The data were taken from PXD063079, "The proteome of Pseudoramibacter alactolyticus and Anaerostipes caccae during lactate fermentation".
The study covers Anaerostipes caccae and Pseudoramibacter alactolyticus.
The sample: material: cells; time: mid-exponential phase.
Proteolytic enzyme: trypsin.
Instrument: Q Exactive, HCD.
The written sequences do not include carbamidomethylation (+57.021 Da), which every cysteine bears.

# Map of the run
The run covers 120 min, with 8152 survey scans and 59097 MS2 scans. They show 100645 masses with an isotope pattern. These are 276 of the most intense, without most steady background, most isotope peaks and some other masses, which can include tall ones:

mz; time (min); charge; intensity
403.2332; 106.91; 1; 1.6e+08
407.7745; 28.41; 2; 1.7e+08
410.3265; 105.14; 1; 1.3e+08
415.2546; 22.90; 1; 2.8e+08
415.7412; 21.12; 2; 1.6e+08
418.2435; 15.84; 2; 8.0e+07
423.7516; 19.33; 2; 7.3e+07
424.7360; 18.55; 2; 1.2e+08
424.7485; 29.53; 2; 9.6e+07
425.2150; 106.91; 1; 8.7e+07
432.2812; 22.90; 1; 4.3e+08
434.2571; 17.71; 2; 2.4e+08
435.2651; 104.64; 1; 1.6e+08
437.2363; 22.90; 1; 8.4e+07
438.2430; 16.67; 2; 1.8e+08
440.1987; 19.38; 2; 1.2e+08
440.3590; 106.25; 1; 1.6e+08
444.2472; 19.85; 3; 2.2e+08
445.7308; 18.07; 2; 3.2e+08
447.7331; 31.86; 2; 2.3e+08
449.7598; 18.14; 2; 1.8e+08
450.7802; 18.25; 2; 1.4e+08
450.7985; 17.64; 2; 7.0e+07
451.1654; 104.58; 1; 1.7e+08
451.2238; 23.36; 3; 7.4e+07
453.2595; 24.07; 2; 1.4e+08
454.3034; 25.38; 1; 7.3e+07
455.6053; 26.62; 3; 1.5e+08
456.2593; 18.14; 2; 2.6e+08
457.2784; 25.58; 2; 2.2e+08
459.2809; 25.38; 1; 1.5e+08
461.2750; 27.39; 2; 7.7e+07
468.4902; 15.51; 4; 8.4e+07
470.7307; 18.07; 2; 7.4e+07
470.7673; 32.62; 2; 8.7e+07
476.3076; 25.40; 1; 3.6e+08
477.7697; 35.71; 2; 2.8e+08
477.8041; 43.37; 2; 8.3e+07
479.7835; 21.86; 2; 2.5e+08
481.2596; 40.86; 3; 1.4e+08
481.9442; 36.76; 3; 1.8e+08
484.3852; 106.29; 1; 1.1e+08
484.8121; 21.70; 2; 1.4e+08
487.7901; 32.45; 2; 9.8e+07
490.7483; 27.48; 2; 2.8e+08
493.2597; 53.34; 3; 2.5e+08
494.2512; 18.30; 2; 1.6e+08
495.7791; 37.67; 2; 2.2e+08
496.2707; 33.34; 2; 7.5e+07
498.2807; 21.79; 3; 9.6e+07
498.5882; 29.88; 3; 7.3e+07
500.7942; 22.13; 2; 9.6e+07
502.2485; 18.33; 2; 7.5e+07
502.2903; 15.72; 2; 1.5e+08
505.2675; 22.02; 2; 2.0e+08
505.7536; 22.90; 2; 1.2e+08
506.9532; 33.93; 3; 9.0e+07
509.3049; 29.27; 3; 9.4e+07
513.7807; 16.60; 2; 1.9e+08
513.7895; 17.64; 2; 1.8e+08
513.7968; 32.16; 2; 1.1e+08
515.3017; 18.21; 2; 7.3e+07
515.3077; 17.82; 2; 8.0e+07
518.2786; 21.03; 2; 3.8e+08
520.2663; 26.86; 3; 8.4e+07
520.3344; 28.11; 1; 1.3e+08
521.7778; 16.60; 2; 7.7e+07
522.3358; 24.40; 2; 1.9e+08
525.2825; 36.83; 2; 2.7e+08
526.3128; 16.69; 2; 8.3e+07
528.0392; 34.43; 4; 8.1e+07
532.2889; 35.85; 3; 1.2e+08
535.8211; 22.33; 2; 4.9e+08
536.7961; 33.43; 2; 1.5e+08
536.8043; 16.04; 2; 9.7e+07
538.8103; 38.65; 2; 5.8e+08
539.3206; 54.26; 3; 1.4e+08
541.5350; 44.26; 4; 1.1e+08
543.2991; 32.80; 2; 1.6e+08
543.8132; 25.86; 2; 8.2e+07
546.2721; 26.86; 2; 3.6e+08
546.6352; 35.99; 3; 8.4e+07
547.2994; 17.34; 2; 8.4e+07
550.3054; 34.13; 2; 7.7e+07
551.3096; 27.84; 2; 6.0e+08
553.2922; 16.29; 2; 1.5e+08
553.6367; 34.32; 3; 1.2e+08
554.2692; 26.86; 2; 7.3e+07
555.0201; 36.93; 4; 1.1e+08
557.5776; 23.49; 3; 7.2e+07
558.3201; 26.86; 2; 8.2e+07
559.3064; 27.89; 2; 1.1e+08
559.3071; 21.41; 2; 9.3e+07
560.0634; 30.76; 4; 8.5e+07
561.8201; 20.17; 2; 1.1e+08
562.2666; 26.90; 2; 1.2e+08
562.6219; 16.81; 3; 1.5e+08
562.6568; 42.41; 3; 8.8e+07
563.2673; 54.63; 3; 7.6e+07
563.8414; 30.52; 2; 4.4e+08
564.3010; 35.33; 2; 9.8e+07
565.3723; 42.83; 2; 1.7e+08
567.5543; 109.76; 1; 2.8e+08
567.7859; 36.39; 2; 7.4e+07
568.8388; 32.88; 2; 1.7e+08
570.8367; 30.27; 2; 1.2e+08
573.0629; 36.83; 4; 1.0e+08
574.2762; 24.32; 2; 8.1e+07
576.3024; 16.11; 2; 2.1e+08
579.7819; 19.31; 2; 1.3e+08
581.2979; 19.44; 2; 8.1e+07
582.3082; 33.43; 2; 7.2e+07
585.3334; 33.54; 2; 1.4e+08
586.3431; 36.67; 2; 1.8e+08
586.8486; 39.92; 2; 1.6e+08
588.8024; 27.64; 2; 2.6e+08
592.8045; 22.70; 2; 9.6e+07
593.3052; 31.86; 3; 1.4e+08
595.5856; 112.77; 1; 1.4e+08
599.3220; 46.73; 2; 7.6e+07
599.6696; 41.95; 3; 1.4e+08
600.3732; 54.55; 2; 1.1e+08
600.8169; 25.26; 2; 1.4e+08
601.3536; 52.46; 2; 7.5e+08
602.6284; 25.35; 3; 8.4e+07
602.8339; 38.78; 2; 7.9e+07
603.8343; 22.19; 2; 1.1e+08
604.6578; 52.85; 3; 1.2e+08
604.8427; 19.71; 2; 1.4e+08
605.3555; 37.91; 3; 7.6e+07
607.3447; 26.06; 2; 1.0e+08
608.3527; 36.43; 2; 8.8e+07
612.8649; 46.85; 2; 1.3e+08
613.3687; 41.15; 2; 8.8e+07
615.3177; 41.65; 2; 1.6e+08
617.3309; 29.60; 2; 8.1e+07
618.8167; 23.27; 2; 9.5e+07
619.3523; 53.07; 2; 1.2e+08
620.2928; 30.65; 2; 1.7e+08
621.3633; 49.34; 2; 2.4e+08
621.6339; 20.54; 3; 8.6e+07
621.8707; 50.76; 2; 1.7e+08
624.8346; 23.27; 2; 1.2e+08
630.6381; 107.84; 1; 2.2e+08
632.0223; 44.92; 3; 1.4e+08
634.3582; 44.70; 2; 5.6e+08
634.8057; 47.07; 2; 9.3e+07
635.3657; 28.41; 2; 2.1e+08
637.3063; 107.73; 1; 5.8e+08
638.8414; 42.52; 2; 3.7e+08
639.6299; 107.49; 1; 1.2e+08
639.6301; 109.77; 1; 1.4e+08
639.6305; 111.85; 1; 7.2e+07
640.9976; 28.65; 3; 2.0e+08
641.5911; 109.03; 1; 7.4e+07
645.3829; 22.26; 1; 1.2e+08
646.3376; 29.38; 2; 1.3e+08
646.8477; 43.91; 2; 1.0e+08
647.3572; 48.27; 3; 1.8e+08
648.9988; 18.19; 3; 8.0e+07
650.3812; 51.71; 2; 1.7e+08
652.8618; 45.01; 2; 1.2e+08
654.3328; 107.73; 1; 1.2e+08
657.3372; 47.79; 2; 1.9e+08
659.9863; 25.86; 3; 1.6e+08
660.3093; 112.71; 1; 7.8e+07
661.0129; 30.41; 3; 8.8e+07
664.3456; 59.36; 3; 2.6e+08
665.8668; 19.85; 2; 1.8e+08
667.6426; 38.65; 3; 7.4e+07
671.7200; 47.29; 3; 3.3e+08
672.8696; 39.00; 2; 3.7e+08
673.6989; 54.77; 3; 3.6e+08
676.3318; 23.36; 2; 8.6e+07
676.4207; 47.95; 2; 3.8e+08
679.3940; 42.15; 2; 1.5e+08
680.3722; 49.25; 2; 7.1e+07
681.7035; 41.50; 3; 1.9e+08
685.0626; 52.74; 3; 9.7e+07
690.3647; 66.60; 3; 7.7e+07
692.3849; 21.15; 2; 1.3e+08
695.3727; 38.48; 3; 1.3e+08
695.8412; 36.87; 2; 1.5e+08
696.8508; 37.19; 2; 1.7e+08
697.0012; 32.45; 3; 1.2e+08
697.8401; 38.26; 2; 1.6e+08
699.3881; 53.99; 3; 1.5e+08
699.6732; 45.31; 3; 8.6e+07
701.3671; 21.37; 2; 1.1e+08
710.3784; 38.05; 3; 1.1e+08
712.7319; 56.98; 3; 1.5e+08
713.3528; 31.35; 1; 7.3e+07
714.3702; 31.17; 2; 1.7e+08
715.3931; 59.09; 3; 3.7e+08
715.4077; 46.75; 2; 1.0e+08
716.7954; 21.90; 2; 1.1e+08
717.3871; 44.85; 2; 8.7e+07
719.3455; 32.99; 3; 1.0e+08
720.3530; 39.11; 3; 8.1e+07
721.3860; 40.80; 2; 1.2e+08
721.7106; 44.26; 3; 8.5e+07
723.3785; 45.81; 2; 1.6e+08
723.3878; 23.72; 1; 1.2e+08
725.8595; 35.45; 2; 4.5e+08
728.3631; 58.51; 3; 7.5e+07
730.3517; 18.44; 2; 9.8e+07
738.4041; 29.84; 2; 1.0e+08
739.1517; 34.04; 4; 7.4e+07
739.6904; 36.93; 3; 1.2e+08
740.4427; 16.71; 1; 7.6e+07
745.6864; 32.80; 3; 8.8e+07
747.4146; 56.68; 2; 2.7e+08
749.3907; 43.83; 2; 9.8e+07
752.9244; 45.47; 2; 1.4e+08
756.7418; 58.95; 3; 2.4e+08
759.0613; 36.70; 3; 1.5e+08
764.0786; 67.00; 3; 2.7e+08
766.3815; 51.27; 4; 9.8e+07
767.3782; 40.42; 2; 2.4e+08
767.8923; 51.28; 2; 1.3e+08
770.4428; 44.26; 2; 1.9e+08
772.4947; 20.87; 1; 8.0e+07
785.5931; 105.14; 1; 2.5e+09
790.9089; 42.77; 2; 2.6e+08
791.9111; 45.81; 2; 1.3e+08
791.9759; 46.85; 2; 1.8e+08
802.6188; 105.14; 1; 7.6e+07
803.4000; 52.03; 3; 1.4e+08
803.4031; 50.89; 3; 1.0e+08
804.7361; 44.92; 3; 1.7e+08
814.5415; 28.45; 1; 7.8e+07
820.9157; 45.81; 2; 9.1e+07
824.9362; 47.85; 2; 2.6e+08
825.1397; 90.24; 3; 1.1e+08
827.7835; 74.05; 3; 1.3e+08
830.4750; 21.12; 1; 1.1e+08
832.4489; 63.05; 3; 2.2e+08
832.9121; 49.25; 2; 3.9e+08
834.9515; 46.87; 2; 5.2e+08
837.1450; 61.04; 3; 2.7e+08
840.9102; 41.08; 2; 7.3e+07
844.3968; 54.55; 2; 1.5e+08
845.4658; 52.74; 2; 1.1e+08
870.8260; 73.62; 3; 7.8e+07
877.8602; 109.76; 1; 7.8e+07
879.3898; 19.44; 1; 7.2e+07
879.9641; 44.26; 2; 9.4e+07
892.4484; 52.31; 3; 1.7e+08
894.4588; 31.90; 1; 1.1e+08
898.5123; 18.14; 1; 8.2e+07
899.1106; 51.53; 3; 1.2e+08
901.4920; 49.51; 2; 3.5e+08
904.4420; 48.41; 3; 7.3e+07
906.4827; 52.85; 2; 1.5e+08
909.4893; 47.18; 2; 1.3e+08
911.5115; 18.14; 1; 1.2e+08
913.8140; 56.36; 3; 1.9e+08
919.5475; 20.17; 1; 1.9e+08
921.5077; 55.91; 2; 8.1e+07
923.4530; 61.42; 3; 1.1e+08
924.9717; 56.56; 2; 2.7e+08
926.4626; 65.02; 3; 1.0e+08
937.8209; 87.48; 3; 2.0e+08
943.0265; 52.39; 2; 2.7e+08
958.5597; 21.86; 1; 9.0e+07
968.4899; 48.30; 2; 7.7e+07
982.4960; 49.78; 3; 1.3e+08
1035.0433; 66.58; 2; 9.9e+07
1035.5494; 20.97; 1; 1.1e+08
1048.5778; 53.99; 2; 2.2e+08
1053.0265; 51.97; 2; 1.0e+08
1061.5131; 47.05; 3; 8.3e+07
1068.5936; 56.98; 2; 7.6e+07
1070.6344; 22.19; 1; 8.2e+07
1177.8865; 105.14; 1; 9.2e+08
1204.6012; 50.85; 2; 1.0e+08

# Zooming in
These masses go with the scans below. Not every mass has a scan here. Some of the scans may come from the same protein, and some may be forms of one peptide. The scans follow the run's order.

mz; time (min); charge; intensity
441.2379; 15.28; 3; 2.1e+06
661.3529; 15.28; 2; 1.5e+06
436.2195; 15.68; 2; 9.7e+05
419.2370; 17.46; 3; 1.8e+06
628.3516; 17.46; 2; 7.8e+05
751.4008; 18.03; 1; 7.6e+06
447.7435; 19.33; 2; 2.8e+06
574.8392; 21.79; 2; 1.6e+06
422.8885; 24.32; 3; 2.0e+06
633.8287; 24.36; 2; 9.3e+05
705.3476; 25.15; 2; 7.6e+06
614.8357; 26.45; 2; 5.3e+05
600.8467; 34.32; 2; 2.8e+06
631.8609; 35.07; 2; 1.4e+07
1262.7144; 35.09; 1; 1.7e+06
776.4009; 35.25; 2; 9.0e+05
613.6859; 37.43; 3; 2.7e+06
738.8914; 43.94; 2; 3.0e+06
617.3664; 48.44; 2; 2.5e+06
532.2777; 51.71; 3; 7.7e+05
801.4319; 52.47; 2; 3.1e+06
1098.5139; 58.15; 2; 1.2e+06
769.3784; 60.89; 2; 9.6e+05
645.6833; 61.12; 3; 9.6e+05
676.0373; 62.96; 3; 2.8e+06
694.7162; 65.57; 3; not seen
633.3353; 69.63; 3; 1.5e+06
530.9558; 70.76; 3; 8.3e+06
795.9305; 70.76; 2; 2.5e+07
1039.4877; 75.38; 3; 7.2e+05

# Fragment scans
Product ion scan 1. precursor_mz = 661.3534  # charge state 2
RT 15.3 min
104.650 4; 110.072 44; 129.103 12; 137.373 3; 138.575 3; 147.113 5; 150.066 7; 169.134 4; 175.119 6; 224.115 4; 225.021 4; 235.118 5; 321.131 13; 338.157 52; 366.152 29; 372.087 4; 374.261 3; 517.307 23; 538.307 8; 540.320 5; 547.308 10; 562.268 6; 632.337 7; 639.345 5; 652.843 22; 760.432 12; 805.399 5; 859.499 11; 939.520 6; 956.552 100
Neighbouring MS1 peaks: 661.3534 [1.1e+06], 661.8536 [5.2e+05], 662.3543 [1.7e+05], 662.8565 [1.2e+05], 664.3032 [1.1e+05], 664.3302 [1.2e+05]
Fragment matches: y1 at 175.12; y5 at 517.31; y6 at 632.34; y7 at 760.43; y8 at 859.50; y9 at 956.55; y10 2+ at 547.31; b4 at 366.15; b6 at 562.27; b8 at 805.40; y9-NH3 at 939.52; y10-H2O 2+ at 538.31; a4 at 338.16; parent-NH3 2+ at 652.84; internal HP at 235.12; Imm-H at 110.07
Call: GGNHPVKDLATGR
Posterior probability: 0.99
Source protein: Carbamoyl phosphate synthase small chain (carA, B0M8Z6, Anaerostipes caccae)

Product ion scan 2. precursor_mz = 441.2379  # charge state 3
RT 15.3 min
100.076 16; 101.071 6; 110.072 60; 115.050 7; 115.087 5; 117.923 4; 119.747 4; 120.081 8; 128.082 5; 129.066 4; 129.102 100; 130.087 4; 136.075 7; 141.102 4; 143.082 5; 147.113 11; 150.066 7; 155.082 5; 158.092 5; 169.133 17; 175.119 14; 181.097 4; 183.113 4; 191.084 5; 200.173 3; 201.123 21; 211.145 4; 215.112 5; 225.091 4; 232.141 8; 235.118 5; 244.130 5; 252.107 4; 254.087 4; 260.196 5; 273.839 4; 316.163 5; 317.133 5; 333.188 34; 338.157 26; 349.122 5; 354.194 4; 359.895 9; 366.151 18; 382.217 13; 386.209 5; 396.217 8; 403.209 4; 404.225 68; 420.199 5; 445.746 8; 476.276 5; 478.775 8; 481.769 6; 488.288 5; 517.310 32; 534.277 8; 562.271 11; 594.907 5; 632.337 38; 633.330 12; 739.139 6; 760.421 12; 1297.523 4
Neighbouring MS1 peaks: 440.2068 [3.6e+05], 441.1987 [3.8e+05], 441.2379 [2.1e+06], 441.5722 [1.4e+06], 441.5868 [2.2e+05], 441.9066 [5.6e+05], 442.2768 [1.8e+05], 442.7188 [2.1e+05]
Same neutral mass as scan 1, in a different charge state and at about the same time. Recurring here: that scan's b4, b6, y1, y5, y6 and y7.
Fragment matches: y1 at 175.12; y2 at 232.14; y3 at 333.19; y4 at 404.23; y5 at 517.31; y6 at 632.34; y7 at 760.42; y9 2+ at 478.78; b2 at 115.05; b4 at 366.15; b6 at 562.27; y1-NH3 at 158.09; y2-NH3 at 215.11; y3-NH3 at 316.16; y4-H2O at 386.21; b4-NH3 at 349.12; a4 at 338.16; a6 at 534.28; internal HP at 235.12; internal KD at 244.13; internal NH at 252.11; Imm-H at 110.07
Call: GGNHPVKDLATGR
Posterior probability: 0.99
Source protein: Carbamoyl phosphate synthase small chain (carA, B0M8Z6, Anaerostipes caccae)

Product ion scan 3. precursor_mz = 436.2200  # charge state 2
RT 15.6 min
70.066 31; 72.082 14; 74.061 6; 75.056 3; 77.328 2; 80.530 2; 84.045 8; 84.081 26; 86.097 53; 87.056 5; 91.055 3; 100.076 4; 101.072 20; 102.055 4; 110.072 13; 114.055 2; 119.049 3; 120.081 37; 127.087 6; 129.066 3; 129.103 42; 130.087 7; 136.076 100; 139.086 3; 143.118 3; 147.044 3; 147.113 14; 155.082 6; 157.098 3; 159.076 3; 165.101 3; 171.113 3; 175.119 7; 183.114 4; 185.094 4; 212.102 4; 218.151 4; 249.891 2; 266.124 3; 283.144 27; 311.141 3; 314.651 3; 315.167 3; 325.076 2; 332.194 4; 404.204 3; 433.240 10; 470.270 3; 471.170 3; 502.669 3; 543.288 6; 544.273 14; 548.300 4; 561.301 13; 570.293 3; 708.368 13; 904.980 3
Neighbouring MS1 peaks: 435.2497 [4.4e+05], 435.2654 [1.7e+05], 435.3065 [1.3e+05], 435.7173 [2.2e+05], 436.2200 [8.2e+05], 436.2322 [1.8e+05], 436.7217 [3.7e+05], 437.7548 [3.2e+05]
Fragment matches: y1 at 147.11; y2 at 218.15; y3 at 332.19; y4 at 433.24; y5 at 561.30; y6 at 708.37; b2 at 311.14; y1-H2O at 129.10; y1-NH3 at 130.09; y3-NH3 at 315.17; y5-H2O at 543.29; y5-NH3 at 544.27; a2 at 283.14; Imm-T at 74.06; Imm-Q-NH3 at 84.05; Imm-K-NH3 at 84.08; Imm-N at 87.06; Imm-Q at 101.07; Imm-F at 120.08; Imm-Y at 136.08
Call: YFQTNAK
Posterior probability: 0.99
Source protein: Inosine-5'-monophosphate dehydrogenase (guaB, B0MGB3, Anaerostipes caccae)

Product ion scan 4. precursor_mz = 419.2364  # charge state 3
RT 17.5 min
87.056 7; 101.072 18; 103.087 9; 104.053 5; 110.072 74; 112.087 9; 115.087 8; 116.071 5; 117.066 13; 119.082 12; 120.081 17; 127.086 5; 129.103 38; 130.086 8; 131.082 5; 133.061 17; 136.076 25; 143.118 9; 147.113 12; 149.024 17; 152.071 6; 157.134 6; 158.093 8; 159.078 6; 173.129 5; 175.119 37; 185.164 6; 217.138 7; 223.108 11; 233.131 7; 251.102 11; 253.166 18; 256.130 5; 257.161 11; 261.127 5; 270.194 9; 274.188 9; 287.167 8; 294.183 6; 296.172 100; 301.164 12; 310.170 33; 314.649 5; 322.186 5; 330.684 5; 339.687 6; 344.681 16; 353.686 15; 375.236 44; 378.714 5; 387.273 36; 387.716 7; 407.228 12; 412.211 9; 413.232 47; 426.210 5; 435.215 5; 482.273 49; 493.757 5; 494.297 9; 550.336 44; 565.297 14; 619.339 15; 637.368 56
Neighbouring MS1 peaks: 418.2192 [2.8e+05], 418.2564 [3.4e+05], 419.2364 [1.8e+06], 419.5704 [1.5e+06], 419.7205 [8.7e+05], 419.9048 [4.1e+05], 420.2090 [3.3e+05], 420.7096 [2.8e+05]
Fragment matches: y1 at 175.12; y2 at 274.19; y3 at 387.27; y4 at 550.34; y5 at 637.37; y6 2+ at 387.72; y8 2+ at 493.76; b2 at 270.19; b4 at 482.27; b5 at 619.34; b5 2+ at 310.17; b6 2+ at 353.69; b7 2+ at 435.22; y1-NH3 at 158.09; y2-NH3 at 257.16; y6-H2O 2+ at 378.71; b2-NH3 at 253.17; b2-NH3 2+ at 127.09; b5-H2O 2+ at 301.16; b6-H2O 2+ at 344.68; b7-H2O 2+ at 426.21; parent-H2O 3+ at 413.23; internal SY-CO at 223.11; internal SY at 251.10; Imm-H at 110.07; Imm-R-NH3 at 112.09; Imm-Y at 136.08
Call: IRPDHSYLVR
Posterior probability: 0.99
Source protein: S1 RNA binding domain protein (ANACAC_02095, B0MEU5, Anaerostipes caccae)

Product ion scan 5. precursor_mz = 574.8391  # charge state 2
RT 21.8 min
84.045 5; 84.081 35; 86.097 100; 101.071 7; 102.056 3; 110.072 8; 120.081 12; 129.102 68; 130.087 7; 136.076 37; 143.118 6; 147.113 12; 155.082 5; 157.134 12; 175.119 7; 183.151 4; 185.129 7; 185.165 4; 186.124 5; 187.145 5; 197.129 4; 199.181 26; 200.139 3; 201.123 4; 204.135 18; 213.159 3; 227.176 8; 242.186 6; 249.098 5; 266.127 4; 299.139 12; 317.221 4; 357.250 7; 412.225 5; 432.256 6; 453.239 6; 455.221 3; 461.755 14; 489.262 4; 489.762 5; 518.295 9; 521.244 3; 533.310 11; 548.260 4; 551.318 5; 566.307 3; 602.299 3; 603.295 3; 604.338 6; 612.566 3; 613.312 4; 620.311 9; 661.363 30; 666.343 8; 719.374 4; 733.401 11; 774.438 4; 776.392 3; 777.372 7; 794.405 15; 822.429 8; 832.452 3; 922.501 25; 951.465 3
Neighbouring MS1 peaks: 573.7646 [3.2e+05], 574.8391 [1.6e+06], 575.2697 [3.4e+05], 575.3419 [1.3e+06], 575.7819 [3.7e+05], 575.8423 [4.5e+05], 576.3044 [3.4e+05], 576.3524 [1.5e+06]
Fragment matches: y1 at 147.11; y2 at 204.14; y3 at 317.22; y5 at 551.32; y6 at 666.34; y7 at 794.41; y8 at 922.50; y8 2+ at 461.76; y9 2+ at 518.30; b2 at 227.18; b7 at 832.45; y1-H2O at 129.10; y1-NH3 at 130.09; y2-H2O at 186.12; y5-H2O at 533.31; y7-H2O at 776.39; y7-NH3 at 777.37; y8-NH3 2+ at 453.24; a2 at 199.18; internal SI at 201.12; internal LK at 242.19; Imm-Q-NH3 at 84.05; Imm-K-NH3 at 84.08; Imm-L/I at 86.10; Imm-Q at 101.07; Imm-F at 120.08
Call: ILKQDFSIGK
Posterior probability: 0.99
Source protein: CASTOR ACT domain-containing protein (ANACAC_00402, B0MA29, Anaerostipes caccae)

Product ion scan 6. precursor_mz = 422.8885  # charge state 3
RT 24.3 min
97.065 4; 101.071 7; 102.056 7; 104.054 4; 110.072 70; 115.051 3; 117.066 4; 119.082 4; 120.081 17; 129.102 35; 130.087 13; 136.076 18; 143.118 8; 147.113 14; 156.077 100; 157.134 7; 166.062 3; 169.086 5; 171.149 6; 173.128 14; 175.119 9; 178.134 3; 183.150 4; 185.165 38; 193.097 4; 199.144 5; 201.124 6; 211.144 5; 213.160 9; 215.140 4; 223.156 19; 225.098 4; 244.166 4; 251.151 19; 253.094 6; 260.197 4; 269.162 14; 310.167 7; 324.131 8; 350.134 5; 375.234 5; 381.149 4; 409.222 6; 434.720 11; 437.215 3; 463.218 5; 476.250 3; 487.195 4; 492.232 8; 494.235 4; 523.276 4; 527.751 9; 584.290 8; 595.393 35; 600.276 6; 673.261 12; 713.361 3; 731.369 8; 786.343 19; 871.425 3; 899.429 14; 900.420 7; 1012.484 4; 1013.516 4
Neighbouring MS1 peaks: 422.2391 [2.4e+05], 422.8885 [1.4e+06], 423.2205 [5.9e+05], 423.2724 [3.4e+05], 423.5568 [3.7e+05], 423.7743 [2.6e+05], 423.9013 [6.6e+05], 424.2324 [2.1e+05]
Fragment matches: y1 at 156.08; y2 at 269.16; y6 at 731.37; y7 2+ at 434.72; y8 2+ at 492.23; y9 2+ at 527.75; y10 2+ at 584.29; b2 at 213.16; y2-H2O at 251.15; y6-H2O at 713.36; a2 at 185.17; internal DH-CO at 225.10; internal DH at 253.09; internal ADH at 324.13; internal GYE at 350.13; internal ADHG at 381.15; internal LADH at 437.22; internal GYEI at 463.22; internal HGYE at 487.20; Imm-E at 102.06; Imm-H at 110.07; Imm-Y at 136.08
Call: VLADHGYEIIH
Posterior probability: 0.99
Source protein: CASTOR ACT domain-containing protein (ANACAC_00402, B0MA29, Anaerostipes caccae)

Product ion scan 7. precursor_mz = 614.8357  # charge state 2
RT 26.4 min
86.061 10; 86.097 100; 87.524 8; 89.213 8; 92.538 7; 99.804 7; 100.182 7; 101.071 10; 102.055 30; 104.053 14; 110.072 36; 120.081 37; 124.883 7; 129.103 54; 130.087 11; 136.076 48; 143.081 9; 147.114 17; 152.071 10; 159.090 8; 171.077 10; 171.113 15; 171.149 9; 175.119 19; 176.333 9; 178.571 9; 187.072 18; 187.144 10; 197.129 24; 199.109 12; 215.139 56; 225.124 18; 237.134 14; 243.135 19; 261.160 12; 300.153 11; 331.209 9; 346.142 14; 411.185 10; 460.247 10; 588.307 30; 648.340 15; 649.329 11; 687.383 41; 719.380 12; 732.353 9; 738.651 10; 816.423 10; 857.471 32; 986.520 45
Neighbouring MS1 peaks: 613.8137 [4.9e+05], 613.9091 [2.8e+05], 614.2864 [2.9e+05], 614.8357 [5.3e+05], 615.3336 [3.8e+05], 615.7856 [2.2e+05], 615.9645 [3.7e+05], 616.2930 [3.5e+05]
Fragment matches: y1 at 175.12; y3 at 331.21; y4 at 460.25; y5 at 588.31; y6 at 687.38; y8 at 857.47; y9 at 986.52; b2 at 243.14; b2-H2O at 225.12; b4-H2O at 411.19; a1 at 102.06; a2 at 215.14; internal GL at 171.11; internal EG at 187.07; internal IEG at 300.15; Imm-L/I at 86.10; Imm-Q at 101.07
Call: EIEGLVQEGVR
Posterior probability: 0.90
Source protein: tRNA-2-methylthio-N(6)-dimethylallyladenosine synthase (miaB, B0M9V2, Anaerostipes caccae)

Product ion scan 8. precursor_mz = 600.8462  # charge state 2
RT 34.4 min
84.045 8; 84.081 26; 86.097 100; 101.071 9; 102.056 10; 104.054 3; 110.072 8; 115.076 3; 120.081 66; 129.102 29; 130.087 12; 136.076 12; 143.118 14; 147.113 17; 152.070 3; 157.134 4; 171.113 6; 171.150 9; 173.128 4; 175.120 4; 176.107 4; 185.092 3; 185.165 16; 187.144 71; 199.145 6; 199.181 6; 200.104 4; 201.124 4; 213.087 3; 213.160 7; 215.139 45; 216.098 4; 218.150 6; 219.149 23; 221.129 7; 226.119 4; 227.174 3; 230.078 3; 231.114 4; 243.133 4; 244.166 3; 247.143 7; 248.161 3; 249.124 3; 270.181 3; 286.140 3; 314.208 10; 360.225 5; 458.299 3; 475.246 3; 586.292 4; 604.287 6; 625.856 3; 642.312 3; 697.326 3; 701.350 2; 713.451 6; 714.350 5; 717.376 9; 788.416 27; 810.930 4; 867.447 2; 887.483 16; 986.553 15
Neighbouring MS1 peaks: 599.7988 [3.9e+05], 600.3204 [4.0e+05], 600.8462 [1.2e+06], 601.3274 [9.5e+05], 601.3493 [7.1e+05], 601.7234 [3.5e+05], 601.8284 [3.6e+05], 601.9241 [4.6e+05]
Fragment matches: y1 at 147.11; y3 at 360.23; y4 at 475.25; y6 at 717.38; y7 at 788.42; y8 at 887.48; y9 at 986.55; b2 at 215.14; b3 at 314.21; y1-H2O at 129.10; y1-NH3 at 130.09; a2 at 187.14; internal VA-CO at 143.12; internal VA at 171.11; internal VV-CO at 171.15; internal IV-CO at 185.17; internal VV at 199.15; internal IV at 213.16; internal DN at 230.08; internal IE at 243.13; internal VVA at 270.18; Imm-E-H2O at 84.05; Imm-K-NH3 at 84.08; Imm-L/I at 86.10; Imm-E at 102.06
Call: TIVVAIEDNVK
Posterior probability: 0.99
Source protein: Small ribosomal subunit protein uS17 (rpsQ, B0MGU6, Anaerostipes caccae)

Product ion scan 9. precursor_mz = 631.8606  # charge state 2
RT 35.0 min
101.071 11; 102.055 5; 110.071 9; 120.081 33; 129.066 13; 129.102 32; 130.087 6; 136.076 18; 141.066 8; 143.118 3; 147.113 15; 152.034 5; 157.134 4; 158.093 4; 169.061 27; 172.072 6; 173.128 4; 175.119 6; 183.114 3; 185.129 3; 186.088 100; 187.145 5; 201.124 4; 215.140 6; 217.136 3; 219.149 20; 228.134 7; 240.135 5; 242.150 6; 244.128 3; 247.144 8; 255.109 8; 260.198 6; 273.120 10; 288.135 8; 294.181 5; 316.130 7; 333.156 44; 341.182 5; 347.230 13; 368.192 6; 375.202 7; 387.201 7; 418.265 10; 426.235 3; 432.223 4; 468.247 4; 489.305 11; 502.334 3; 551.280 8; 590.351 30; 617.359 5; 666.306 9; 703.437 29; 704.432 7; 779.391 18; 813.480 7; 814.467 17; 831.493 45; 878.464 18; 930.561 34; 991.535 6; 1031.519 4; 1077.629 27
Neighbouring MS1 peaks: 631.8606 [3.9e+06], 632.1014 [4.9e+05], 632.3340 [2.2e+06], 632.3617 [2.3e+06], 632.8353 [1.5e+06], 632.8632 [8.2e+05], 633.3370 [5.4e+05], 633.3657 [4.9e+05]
Fragment matches: y1 at 147.11; y2 at 260.20; y3 at 347.23; y4 at 418.27; y5 at 489.31; y6 at 590.35; y7 at 703.44; y8 at 831.49; y9 at 930.56; y10 at 1077.63; b2 at 186.09; b3 at 333.16; b4 at 432.22; y1-H2O at 129.10; y1-NH3 at 130.09; y8-H2O at 813.48; y8-NH3 at 814.47; b2-NH3 at 169.06; b3-NH3 at 316.13; a2 at 158.09; internal SL-CO at 173.13; internal SL-H2O at 183.11; internal IT-CO at 187.15; internal SL at 201.12; internal IT at 215.14; internal FV-CO at 219.15; internal VQ at 228.13; internal QI at 242.15; internal TAA at 244.13; internal FV at 247.14; internal QFV at 375.20; Imm-Q at 101.07; Imm-F at 120.08
Call: GQFVQITAASLK
Posterior probability: 0.99
Source protein: Inosine-5'-monophosphate dehydrogenase (guaB, B0MGB3, Anaerostipes caccae)
Likely co-fragmented peptide: GNTLVIDGAEFK [z=2] - b2 at 172.07; b3 at 273.12; y2 at 294.18; y5 at 551.28; y6 at 666.31; y7 at 779.39; y8 at 878.46

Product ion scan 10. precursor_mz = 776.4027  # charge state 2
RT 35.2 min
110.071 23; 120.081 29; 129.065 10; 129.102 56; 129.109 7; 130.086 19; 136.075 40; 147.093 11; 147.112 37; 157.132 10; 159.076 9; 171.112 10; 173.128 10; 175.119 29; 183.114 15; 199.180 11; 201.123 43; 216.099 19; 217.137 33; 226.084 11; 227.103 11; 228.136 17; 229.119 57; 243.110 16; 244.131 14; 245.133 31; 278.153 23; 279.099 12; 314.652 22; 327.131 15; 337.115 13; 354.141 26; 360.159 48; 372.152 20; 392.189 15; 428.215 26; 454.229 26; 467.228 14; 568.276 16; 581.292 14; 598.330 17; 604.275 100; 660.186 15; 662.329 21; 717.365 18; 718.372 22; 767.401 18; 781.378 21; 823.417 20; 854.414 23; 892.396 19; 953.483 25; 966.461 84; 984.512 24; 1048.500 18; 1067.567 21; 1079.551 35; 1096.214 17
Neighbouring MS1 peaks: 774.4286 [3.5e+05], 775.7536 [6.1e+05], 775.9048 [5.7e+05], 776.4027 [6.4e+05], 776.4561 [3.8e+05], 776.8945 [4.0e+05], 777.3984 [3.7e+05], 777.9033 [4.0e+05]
Fragment matches: y1 at 147.11; y4 at 454.23; y5 at 568.28; y7 at 781.38; y9 at 966.46; y10 at 1079.55; y12 2+ at 662.33; b2 at 229.12; b3 at 360.16; b9 at 984.51; y1-H2O at 129.10; y1-NH3 at 130.09; a2 at 201.12; parent-H2O 2+ at 767.40; Imm-Y at 136.08
Call: EVMLLGQNVNSYGK
Posterior probability: 0.90
Source protein: tRNA-2-methylthio-N(6)-dimethylallyladenosine synthase (miaB, B0M9V2, Anaerostipes caccae)

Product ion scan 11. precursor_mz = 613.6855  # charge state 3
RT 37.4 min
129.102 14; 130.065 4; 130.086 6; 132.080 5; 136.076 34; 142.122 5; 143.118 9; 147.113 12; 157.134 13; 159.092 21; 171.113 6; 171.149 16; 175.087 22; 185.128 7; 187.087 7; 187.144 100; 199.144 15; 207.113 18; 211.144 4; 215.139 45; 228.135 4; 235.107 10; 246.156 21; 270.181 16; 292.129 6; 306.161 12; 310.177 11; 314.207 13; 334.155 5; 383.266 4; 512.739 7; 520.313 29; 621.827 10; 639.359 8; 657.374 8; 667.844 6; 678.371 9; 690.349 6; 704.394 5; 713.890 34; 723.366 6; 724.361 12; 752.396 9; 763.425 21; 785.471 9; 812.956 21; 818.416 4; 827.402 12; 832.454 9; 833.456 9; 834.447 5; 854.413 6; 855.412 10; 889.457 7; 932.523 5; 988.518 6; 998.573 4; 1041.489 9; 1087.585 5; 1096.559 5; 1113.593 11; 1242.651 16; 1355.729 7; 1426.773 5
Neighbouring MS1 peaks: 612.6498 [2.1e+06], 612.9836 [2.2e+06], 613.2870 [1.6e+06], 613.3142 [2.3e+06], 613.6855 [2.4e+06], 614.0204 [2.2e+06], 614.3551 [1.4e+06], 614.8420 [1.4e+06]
Compared with scan 8, the neutral mass is about 638.36 Da heavier. The peaks in common include scan 8's b2, b3 and y1. Moved by the same mass: that scan's y3 to 998.57 (y8 here), y4 to 1113.59 (y9 here), y6 to 1355.73 (y11 here), y7 to 1426.77 (y12 here).
Fragment matches: y1 at 147.11; y2 at 310.18; y4 at 520.31; y5 at 657.37; y6 at 785.47; y8 at 998.57; y9 at 1113.59; y10 at 1242.65; y10 2+ at 621.83; y11 at 1355.73; y11 2+ at 678.37; y12 at 1426.77; y12 2+ at 713.89; y13 2+ at 763.43; y14 2+ at 812.96; b2 at 215.14; b3 at 314.21; y1-H2O at 129.10; y1-NH3 at 130.09; a2 at 187.14; internal VA-CO at 143.12; internal AI-CO at 157.13; internal VA at 171.11; internal VV-CO at 171.15; internal AI at 185.13; internal VV at 199.14; internal PL at 211.14; internal VVA at 270.18; internal IVVA at 383.27; Imm-Y at 136.08
Call: TIVVAIEDNVKHPLYK
Posterior probability: 0.99
Source protein: Small ribosomal subunit protein uS17 (rpsQ, B0MGU6, Anaerostipes caccae)

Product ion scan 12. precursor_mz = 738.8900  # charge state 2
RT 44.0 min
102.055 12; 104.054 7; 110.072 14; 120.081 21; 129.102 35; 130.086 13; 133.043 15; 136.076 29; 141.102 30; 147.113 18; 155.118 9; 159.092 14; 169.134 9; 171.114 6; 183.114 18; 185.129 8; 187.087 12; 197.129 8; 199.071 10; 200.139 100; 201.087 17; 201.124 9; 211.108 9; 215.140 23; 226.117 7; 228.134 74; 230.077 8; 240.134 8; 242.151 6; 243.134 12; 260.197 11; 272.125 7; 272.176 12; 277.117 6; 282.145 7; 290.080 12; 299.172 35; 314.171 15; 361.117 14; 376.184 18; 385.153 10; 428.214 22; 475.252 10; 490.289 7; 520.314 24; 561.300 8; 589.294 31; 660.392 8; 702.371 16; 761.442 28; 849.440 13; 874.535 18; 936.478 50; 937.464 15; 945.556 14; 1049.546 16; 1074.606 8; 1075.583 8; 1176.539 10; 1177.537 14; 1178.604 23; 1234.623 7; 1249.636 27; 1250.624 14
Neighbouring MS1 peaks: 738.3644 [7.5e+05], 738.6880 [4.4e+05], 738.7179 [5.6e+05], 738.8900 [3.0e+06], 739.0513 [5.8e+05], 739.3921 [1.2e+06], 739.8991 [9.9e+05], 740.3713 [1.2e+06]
Fragment matches: y1 at 147.11; y3 at 376.18; y4 at 475.25; y5 at 589.29; y6 at 702.37; y7 at 849.44; y8 at 936.48; y10 at 1178.60; y11 at 1249.64; b2 at 228.13; b3 at 299.17; b4 at 428.21; y1-H2O at 129.10; y1-NH3 at 130.09; b2-NH3 at 211.11; b3-NH3 at 282.15; a2 at 200.14; internal IS-H2O at 183.11; internal LA at 185.13; internal AE at 201.09; internal IS at 201.12; internal EI-CO at 215.14; internal ND at 230.08; internal EI at 243.13; internal LAE at 314.17; Imm-E at 102.06; Imm-F at 120.08
Call: NLAEISFINVNDK
Posterior probability: 0.99
Source protein: Carbamoyl phosphate synthase small chain (carA, B0M8Z6, Anaerostipes caccae)

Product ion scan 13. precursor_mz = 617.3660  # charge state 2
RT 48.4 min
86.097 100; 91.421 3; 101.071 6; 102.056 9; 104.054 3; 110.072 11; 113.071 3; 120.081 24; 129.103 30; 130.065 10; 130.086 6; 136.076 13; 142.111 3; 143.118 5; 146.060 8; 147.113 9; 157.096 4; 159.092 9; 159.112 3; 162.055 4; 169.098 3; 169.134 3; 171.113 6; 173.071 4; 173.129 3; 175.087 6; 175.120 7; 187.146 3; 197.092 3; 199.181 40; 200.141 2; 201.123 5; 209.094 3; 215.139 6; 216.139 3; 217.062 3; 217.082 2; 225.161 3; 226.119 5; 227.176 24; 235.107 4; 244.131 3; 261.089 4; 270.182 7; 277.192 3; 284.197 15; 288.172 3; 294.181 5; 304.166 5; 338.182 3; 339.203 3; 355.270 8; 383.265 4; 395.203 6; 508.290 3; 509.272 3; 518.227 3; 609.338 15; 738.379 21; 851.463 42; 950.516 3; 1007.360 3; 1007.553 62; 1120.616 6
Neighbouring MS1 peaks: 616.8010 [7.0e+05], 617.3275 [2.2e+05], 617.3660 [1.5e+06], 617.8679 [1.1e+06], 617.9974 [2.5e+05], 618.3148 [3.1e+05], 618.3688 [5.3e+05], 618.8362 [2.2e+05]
Fragment matches: y1 at 175.12; y2 at 338.18; y3 at 395.20; y4 at 508.29; y5 at 609.34; y6 at 738.38; y7 at 851.46; y8 at 950.52; y9 at 1007.55; b2 at 227.18; b3 at 284.20; b4 at 383.27; a2 at 199.18; a4 at 355.27; internal GV-CO at 129.10; internal LG-CO at 143.12; internal GV at 157.10; internal LG at 171.11; internal TI-CO at 187.15; internal TI at 215.14; internal LGV at 270.18; Imm-L/I at 86.10; Imm-E at 102.06; Imm-Y at 136.08
Call: LLGVLETIGYR
Posterior probability: 0.99
Source protein: tRNA-2-methylthio-N(6)-dimethylallyladenosine synthase (miaB, B0M9V2, Anaerostipes caccae)

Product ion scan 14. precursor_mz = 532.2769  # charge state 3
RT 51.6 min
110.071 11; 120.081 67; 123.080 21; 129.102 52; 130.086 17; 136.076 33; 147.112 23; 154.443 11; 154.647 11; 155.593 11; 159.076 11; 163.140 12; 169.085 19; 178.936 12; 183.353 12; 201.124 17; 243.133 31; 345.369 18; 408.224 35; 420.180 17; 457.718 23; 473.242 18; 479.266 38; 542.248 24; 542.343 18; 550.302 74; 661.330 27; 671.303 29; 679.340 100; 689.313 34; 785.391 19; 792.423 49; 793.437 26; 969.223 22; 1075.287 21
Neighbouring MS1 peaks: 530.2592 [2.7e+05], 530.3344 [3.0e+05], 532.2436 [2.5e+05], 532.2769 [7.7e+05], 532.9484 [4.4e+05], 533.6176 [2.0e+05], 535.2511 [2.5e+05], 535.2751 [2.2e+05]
Fragment matches: none made
Call: unknown

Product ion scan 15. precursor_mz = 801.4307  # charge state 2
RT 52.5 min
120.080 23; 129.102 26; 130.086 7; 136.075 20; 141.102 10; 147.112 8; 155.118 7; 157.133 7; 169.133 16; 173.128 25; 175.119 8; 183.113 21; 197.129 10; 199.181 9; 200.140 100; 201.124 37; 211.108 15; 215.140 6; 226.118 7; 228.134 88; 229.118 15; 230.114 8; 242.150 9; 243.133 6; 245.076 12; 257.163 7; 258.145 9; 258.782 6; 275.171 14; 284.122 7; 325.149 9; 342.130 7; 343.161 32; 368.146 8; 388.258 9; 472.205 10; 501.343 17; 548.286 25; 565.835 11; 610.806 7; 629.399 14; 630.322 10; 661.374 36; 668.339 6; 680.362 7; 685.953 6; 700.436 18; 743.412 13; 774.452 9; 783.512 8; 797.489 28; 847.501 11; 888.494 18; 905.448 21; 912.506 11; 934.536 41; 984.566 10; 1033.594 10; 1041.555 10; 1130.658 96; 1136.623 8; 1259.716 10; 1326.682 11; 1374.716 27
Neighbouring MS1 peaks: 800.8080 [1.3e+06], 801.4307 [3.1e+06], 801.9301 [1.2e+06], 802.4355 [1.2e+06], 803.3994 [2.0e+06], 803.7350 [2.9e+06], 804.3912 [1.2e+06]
Fragment matches: y1 at 147.11; y2 at 275.17; y3 at 388.26; y4 at 501.34; y5 at 629.40; y6 at 700.44; y7 at 847.50; y8 at 934.54; y9 at 1033.59; y10 at 1130.66; y10 2+ at 565.84; y11 at 1259.72; y12 at 1374.72; b2 at 228.13; b3 at 343.16; b4 at 472.21; y1-H2O at 129.10; y1-NH3 at 130.09; y2-H2O at 257.16; y2-NH3 at 258.15; b2-NH3 at 211.11; b3-H2O at 325.15; a2 at 200.14; internal PV-CO at 169.13; internal PV at 197.13; internal LD-CO at 201.12; internal LD at 229.12; internal QL at 242.15; internal DE at 245.08; internal DEP at 342.13; internal PVSFAQ at 630.32; Imm-F at 120.08
Call: NLDEPVSFAQLLQK
Posterior probability: 0.99
Source protein: tRNA-2-methylthio-N(6)-dimethylallyladenosine synthase (miaB, B0M9V2, Anaerostipes caccae)

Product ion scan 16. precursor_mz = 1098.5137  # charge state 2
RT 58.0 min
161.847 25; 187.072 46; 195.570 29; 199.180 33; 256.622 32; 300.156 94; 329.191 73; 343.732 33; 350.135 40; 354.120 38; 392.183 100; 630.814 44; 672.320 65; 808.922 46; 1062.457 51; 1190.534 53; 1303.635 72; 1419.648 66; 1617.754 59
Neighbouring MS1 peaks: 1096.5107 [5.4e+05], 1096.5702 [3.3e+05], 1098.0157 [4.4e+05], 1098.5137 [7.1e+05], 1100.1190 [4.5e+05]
Fragment matches: y5 at 672.32; y8 at 1062.46; y9 at 1190.53; y10 at 1303.64; y13 at 1617.75; b3 at 392.18; internal ADL at 300.16
Call: LYDVSQADLQNEFCFFAK at M+1
Posterior probability: 0.90
Source protein: CASTOR ACT domain-containing protein (ANACAC_00402, B0MA29, Anaerostipes caccae)

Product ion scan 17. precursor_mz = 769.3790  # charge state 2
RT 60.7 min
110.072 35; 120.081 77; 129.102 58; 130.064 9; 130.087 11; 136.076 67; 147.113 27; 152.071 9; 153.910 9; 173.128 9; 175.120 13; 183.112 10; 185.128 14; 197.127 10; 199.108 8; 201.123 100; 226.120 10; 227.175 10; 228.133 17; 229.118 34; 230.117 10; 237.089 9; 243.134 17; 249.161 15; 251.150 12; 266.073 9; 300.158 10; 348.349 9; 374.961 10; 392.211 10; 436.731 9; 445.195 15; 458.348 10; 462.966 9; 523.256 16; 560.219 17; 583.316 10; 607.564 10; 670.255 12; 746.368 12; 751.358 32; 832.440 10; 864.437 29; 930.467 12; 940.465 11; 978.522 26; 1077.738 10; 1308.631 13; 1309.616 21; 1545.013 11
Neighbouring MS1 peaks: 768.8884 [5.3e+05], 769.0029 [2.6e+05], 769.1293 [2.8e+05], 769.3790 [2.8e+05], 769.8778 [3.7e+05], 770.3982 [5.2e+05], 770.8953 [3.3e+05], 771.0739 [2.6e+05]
Fragment matches: y1 at 147.11; y4 at 392.21; y5 at 523.26; y7 at 751.36; y8 at 864.44; y12 at 1308.63; b2 at 229.12; b5 at 560.22; y1-H2O at 129.10; y1-NH3 at 130.09; a2 at 201.12; internal LSDE at 445.20
Call: DLSDELIEVMASSK at M+1
Posterior probability: 0.99
Source protein: tRNA-2-methylthio-N(6)-dimethylallyladenosine synthase (miaB, B0M9V2, Anaerostipes caccae)

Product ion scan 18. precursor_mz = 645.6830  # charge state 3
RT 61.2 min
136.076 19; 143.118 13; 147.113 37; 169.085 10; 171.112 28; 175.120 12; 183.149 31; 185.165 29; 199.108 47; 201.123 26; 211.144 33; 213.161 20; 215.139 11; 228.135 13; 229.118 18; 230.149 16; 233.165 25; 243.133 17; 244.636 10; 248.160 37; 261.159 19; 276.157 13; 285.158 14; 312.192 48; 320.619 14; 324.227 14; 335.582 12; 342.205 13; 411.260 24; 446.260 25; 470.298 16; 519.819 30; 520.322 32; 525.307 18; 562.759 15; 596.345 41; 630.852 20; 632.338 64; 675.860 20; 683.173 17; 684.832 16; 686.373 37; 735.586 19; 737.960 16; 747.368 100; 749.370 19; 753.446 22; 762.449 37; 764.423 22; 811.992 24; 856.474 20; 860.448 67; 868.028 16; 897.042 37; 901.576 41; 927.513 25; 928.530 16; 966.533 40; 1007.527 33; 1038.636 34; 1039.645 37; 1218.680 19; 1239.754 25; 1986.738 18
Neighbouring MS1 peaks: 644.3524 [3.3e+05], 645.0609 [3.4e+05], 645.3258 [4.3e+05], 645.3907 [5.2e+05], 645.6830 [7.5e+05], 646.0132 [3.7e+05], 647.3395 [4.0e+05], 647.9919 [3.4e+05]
Fragment matches: y1 at 147.11; y2 at 276.16; y4 at 446.26; y5 at 632.34; y6 at 747.37; y7 at 860.45; y8 at 1007.53; b4 at 470.30; b6 at 686.37; b8 at 856.47; b9 at 927.51; b2-NH3 at 211.14
Call: VKEITDIGAFLDWGLEK at M+1
Posterior probability: 0.99
Source protein: S1 RNA binding domain protein (ANACAC_02095, B0MEU5, Anaerostipes caccae)

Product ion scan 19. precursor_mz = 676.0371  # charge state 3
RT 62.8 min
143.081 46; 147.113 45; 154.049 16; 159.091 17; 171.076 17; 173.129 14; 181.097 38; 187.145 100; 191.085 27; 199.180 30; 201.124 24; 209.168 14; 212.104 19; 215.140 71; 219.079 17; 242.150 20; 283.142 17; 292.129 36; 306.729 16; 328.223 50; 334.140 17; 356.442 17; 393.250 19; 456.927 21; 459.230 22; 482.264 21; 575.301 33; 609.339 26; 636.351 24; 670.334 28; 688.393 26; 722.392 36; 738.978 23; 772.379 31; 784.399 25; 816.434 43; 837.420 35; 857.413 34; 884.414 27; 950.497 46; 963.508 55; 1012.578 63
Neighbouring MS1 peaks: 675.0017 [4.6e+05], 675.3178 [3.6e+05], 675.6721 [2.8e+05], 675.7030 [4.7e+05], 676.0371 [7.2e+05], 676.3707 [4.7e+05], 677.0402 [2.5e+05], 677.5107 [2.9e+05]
Fragment matches: y1 at 147.11; y7 at 816.43; y8 at 963.51; y8 2+ at 482.26; b6 at 722.39; b7 at 837.42; b8 at 950.50; b3-H2O 2+ at 181.10; b4-NH3 at 459.23
Call: KSYPFVDLIFGTHNIFK
Posterior probability: 0.65
Source protein: tRNA-2-methylthio-N(6)-dimethylallyladenosine synthase (miaB, B0M9V2, Anaerostipes caccae), if the peptide is right

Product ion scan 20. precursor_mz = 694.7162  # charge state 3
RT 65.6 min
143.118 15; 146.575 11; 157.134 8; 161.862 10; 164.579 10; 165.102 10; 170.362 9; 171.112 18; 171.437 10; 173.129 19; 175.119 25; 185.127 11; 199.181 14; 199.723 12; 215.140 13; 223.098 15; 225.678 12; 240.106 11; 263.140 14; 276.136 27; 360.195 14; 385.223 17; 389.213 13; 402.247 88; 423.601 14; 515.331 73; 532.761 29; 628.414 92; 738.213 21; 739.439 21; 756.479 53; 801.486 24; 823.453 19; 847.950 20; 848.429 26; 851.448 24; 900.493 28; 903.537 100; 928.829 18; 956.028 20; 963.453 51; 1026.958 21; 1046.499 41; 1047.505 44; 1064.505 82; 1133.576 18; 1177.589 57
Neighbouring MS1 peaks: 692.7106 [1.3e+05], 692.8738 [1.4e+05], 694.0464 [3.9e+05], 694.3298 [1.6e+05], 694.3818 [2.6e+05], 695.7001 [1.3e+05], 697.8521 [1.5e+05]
Fragment matches: y1 at 175.12; y4 at 402.25; y5 at 515.33; y6 at 628.41; y7 at 756.48; y8 at 903.54; b2 at 171.11; b7 2+ at 360.20; b8 at 848.43; b9 at 963.45; b10 at 1064.51; b10 2+ at 532.76; b11 at 1177.59; y4-NH3 at 385.22; y7-NH3 at 739.44; b10-H2O at 1046.50; a2 at 143.12; internal TI at 215.14; internal FQ at 276.14; b10-H2O isotope at 1047.51
Call: VAYRGTAEDTIFQLLGGLR at M+2
Posterior probability: 0.99
Source protein: Inosine-5'-monophosphate dehydrogenase (guaB, B0MGB3, Anaerostipes caccae)

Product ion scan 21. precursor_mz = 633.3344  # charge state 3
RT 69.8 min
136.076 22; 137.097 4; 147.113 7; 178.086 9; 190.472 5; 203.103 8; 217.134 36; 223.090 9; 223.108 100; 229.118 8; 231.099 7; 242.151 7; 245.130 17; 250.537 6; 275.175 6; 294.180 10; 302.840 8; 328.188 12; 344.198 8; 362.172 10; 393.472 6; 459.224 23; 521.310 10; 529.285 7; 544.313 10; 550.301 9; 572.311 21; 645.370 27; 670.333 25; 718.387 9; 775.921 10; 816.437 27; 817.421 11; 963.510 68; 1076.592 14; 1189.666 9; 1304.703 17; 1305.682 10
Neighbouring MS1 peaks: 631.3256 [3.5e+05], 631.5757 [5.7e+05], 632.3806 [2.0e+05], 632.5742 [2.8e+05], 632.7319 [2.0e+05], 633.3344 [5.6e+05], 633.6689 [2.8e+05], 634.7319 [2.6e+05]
Fragment matches: y1 at 147.11; y2 at 294.18; y4 at 521.31; y7 at 816.44; y8 at 963.51; y9 at 1076.59; y10 at 1189.67; y11 at 1304.70; y13 2+ at 775.92; a2 at 223.11; internal PF-CO at 217.13; internal DL at 229.12; internal PF at 245.13; internal VDL at 328.19; internal PFV at 344.20; internal FVD at 362.17; internal PFVD at 459.22; internal PFVDL at 572.31; Imm-Y at 136.08
Call: SYPFVDLIFGTHNIFK
Posterior probability: 0.99
Source protein: tRNA-2-methylthio-N(6)-dimethylallyladenosine synthase (miaB, B0M9V2, Anaerostipes caccae)

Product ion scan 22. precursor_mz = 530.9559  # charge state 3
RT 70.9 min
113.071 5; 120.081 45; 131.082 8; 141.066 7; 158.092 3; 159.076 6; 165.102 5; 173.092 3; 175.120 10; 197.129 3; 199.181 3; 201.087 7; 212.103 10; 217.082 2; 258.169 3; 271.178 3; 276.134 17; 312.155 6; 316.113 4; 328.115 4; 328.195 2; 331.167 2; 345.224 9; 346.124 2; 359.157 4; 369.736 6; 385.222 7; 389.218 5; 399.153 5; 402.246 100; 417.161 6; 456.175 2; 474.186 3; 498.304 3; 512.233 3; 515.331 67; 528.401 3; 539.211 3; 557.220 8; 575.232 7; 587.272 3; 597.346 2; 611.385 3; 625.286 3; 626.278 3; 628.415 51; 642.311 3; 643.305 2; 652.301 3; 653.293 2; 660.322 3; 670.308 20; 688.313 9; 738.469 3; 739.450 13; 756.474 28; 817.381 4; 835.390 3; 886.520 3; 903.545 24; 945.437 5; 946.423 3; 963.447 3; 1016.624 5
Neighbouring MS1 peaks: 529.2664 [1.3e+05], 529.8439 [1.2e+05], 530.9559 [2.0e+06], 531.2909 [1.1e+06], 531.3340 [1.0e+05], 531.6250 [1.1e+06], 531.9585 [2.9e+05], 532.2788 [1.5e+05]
Fragment matches: y1 at 175.12; y3 at 345.22; y4 at 402.25; y5 at 515.33; y5 2+ at 258.17; y6 at 628.42; y7 at 756.47; y8 at 903.55; y9 at 1016.62; b2 at 159.08; b4 at 359.16; b5 at 474.19; b6 at 575.23; b7 at 688.31; b8 at 835.39; b9 at 963.45; y1-NH3 at 158.09; y2-NH3 at 271.18; y3-NH3 at 328.20; y4-NH3 at 385.22; y5-NH3 at 498.30; y6-NH3 at 611.39; y7-NH3 at 739.45; y8-NH3 at 886.52; b2-H2O at 141.07; b3-H2O at 212.10; b5-H2O at 456.18; b6-H2O at 557.22; b7-H2O at 670.31; b8-H2O at 817.38; b9-H2O at 945.44; b9-NH3 at 946.42; a2 at 131.08; a7 at 660.32; internal TA at 173.09; internal AE at 201.09; internal DT at 217.08; internal FQ at 276.13; internal AED at 316.11; internal EDT-H2O at 328.12; internal EDT at 346.12; internal IFQ at 389.22; internal TAED at 417.16; Imm-F at 120.08
Call: GTAEDTIFQLLGGLR
Posterior probability: 0.99
Source protein: Inosine-5'-monophosphate dehydrogenase (guaB, B0MGB3, Anaerostipes caccae)

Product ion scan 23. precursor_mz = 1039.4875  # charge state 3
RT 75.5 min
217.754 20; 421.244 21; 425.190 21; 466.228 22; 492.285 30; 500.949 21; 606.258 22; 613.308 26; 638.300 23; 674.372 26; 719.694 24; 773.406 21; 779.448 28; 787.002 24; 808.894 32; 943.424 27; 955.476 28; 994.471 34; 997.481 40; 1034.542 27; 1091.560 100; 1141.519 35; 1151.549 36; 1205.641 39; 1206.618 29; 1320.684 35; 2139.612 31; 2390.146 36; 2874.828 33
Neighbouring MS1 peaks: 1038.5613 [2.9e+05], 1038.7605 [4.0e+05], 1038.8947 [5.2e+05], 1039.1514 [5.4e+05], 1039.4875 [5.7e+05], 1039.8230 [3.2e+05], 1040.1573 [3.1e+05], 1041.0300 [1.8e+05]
Fragment matches: y3 at 425.19; y7 at 943.42; b5 at 613.31; b9 at 997.48; b11 at 1151.55; y9-CH4SO at 1141.52; b16-H2O 2+ at 808.89; internal PGPVD at 466.23
Call: TVQFHPEASPGPVDTAYLFDEFIEMM(ox)K at M+1
Posterior probability: 0.30
Close rivals: TVQFHPEASPGPVDTAYLFDEFIEM(ox)MK at M+1 (0.30)
Source protein: Carbamoyl phosphate synthase small chain (carA, B0M8Z6, Anaerostipes caccae), if the peptide is right

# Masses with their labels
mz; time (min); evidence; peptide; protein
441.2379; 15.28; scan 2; GGNHPVKDLATGR; carA
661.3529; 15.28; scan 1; GGNHPVKDLATGR; carA
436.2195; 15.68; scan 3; YFQTNAK; guaB
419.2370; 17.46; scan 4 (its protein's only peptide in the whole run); IRPDHSYLVR; S1 RNA binding domain protein (B0MEU5) (rests on one peptide)
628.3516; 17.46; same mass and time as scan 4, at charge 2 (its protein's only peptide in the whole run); IRPDHSYLVR; S1 RNA binding domain protein (B0MEU5) (rests on one peptide)
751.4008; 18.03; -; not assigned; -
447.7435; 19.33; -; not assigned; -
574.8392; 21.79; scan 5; ILKQDFSIGK; CASTOR ACT domain-containing protein (B0MA29)
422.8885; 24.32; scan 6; VLADHGYEIIH; CASTOR ACT domain-containing protein (B0MA29)
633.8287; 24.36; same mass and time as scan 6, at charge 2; VLADHGYEIIH; CASTOR ACT domain-containing protein (B0MA29)
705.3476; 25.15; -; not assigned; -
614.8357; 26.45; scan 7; EIEGLVQEGVR; miaB
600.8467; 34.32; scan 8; TIVVAIEDNVK; rpsQ
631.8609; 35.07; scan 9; GQFVQITAASLK; guaB
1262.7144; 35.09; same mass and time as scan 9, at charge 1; GQFVQITAASLK; guaB
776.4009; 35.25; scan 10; EVMLLGQNVNSYGK; miaB
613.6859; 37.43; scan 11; TIVVAIEDNVKHPLYK; rpsQ
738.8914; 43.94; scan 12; NLAEISFINVNDK; carA
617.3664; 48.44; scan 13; LLGVLETIGYR; miaB
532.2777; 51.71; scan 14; not assigned; -
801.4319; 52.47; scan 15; NLDEPVSFAQLLQK; miaB
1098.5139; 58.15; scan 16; LYDVSQADLQNEFCFFAK at M+1; CASTOR ACT domain-containing protein (B0MA29)
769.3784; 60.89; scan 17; DLSDELIEVMASSK at M+1; miaB
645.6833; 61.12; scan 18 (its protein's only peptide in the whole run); VKEITDIGAFLDWGLEK at M+1; S1 RNA binding domain protein (B0MEU5) (rests on one peptide)
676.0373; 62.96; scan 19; KSYPFVDLIFGTHNIFK (uncertain); miaB, if the peptide is right
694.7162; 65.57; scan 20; VAYRGTAEDTIFQLLGGLR at M+2; guaB
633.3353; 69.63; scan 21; SYPFVDLIFGTHNIFK; miaB
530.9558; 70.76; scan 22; GTAEDTIFQLLGGLR; guaB
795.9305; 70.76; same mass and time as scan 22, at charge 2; GTAEDTIFQLLGGLR; guaB
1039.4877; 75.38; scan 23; TVQFHPEASPGPVDTAYLFDEFIEMM(ox)K at M+1 (only a guess); carA, if the peptide is right

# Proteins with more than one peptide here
- Scans 1, 2 and 12: 2 peptides of Carbamoyl phosphate synthase small chain (carA, B0M8Z6, Anaerostipes caccae). These scans cover residues 270-282 and 302-314 of its 359 residues. Scan 23 may belong here too.
- Scans 3, 9, 20 and 22: 4 peptides of Inosine-5'-monophosphate dehydrogenase (guaB, B0MGB3, Anaerostipes caccae). These scans cover residues 400-406, 417-435 and 453-464 of its 484 residues.
- Scans 4 and 18: 2 peptides of S1 RNA binding domain protein (ANACAC_02095, B0MEU5, Anaerostipes caccae). These scans cover residues 104-120 and 133-142 of its 301 residues.
- Scans 5, 6 and 16: 3 peptides of CASTOR ACT domain-containing protein (ANACAC_00402, B0MA29, Anaerostipes caccae). These scans cover residues 5-32 and 112-122 of its 122 residues.
- Scans 7, 10, 13, 15, 17 and 21: 6 peptides of tRNA-2-methylthio-N(6)-dimethylallyladenosine synthase (miaB, B0M9V2, Anaerostipes caccae). These scans cover residues 52-62, 125-140, 214-252 and 271-284 of its 470 residues. Scan 19 may belong here too.
- Scans 8 and 11: 2 peptides of Small ribosomal subunit protein uS17 (rpsQ, B0MGU6, Anaerostipes caccae). These scans cover residues 21-36 of its 84 residues.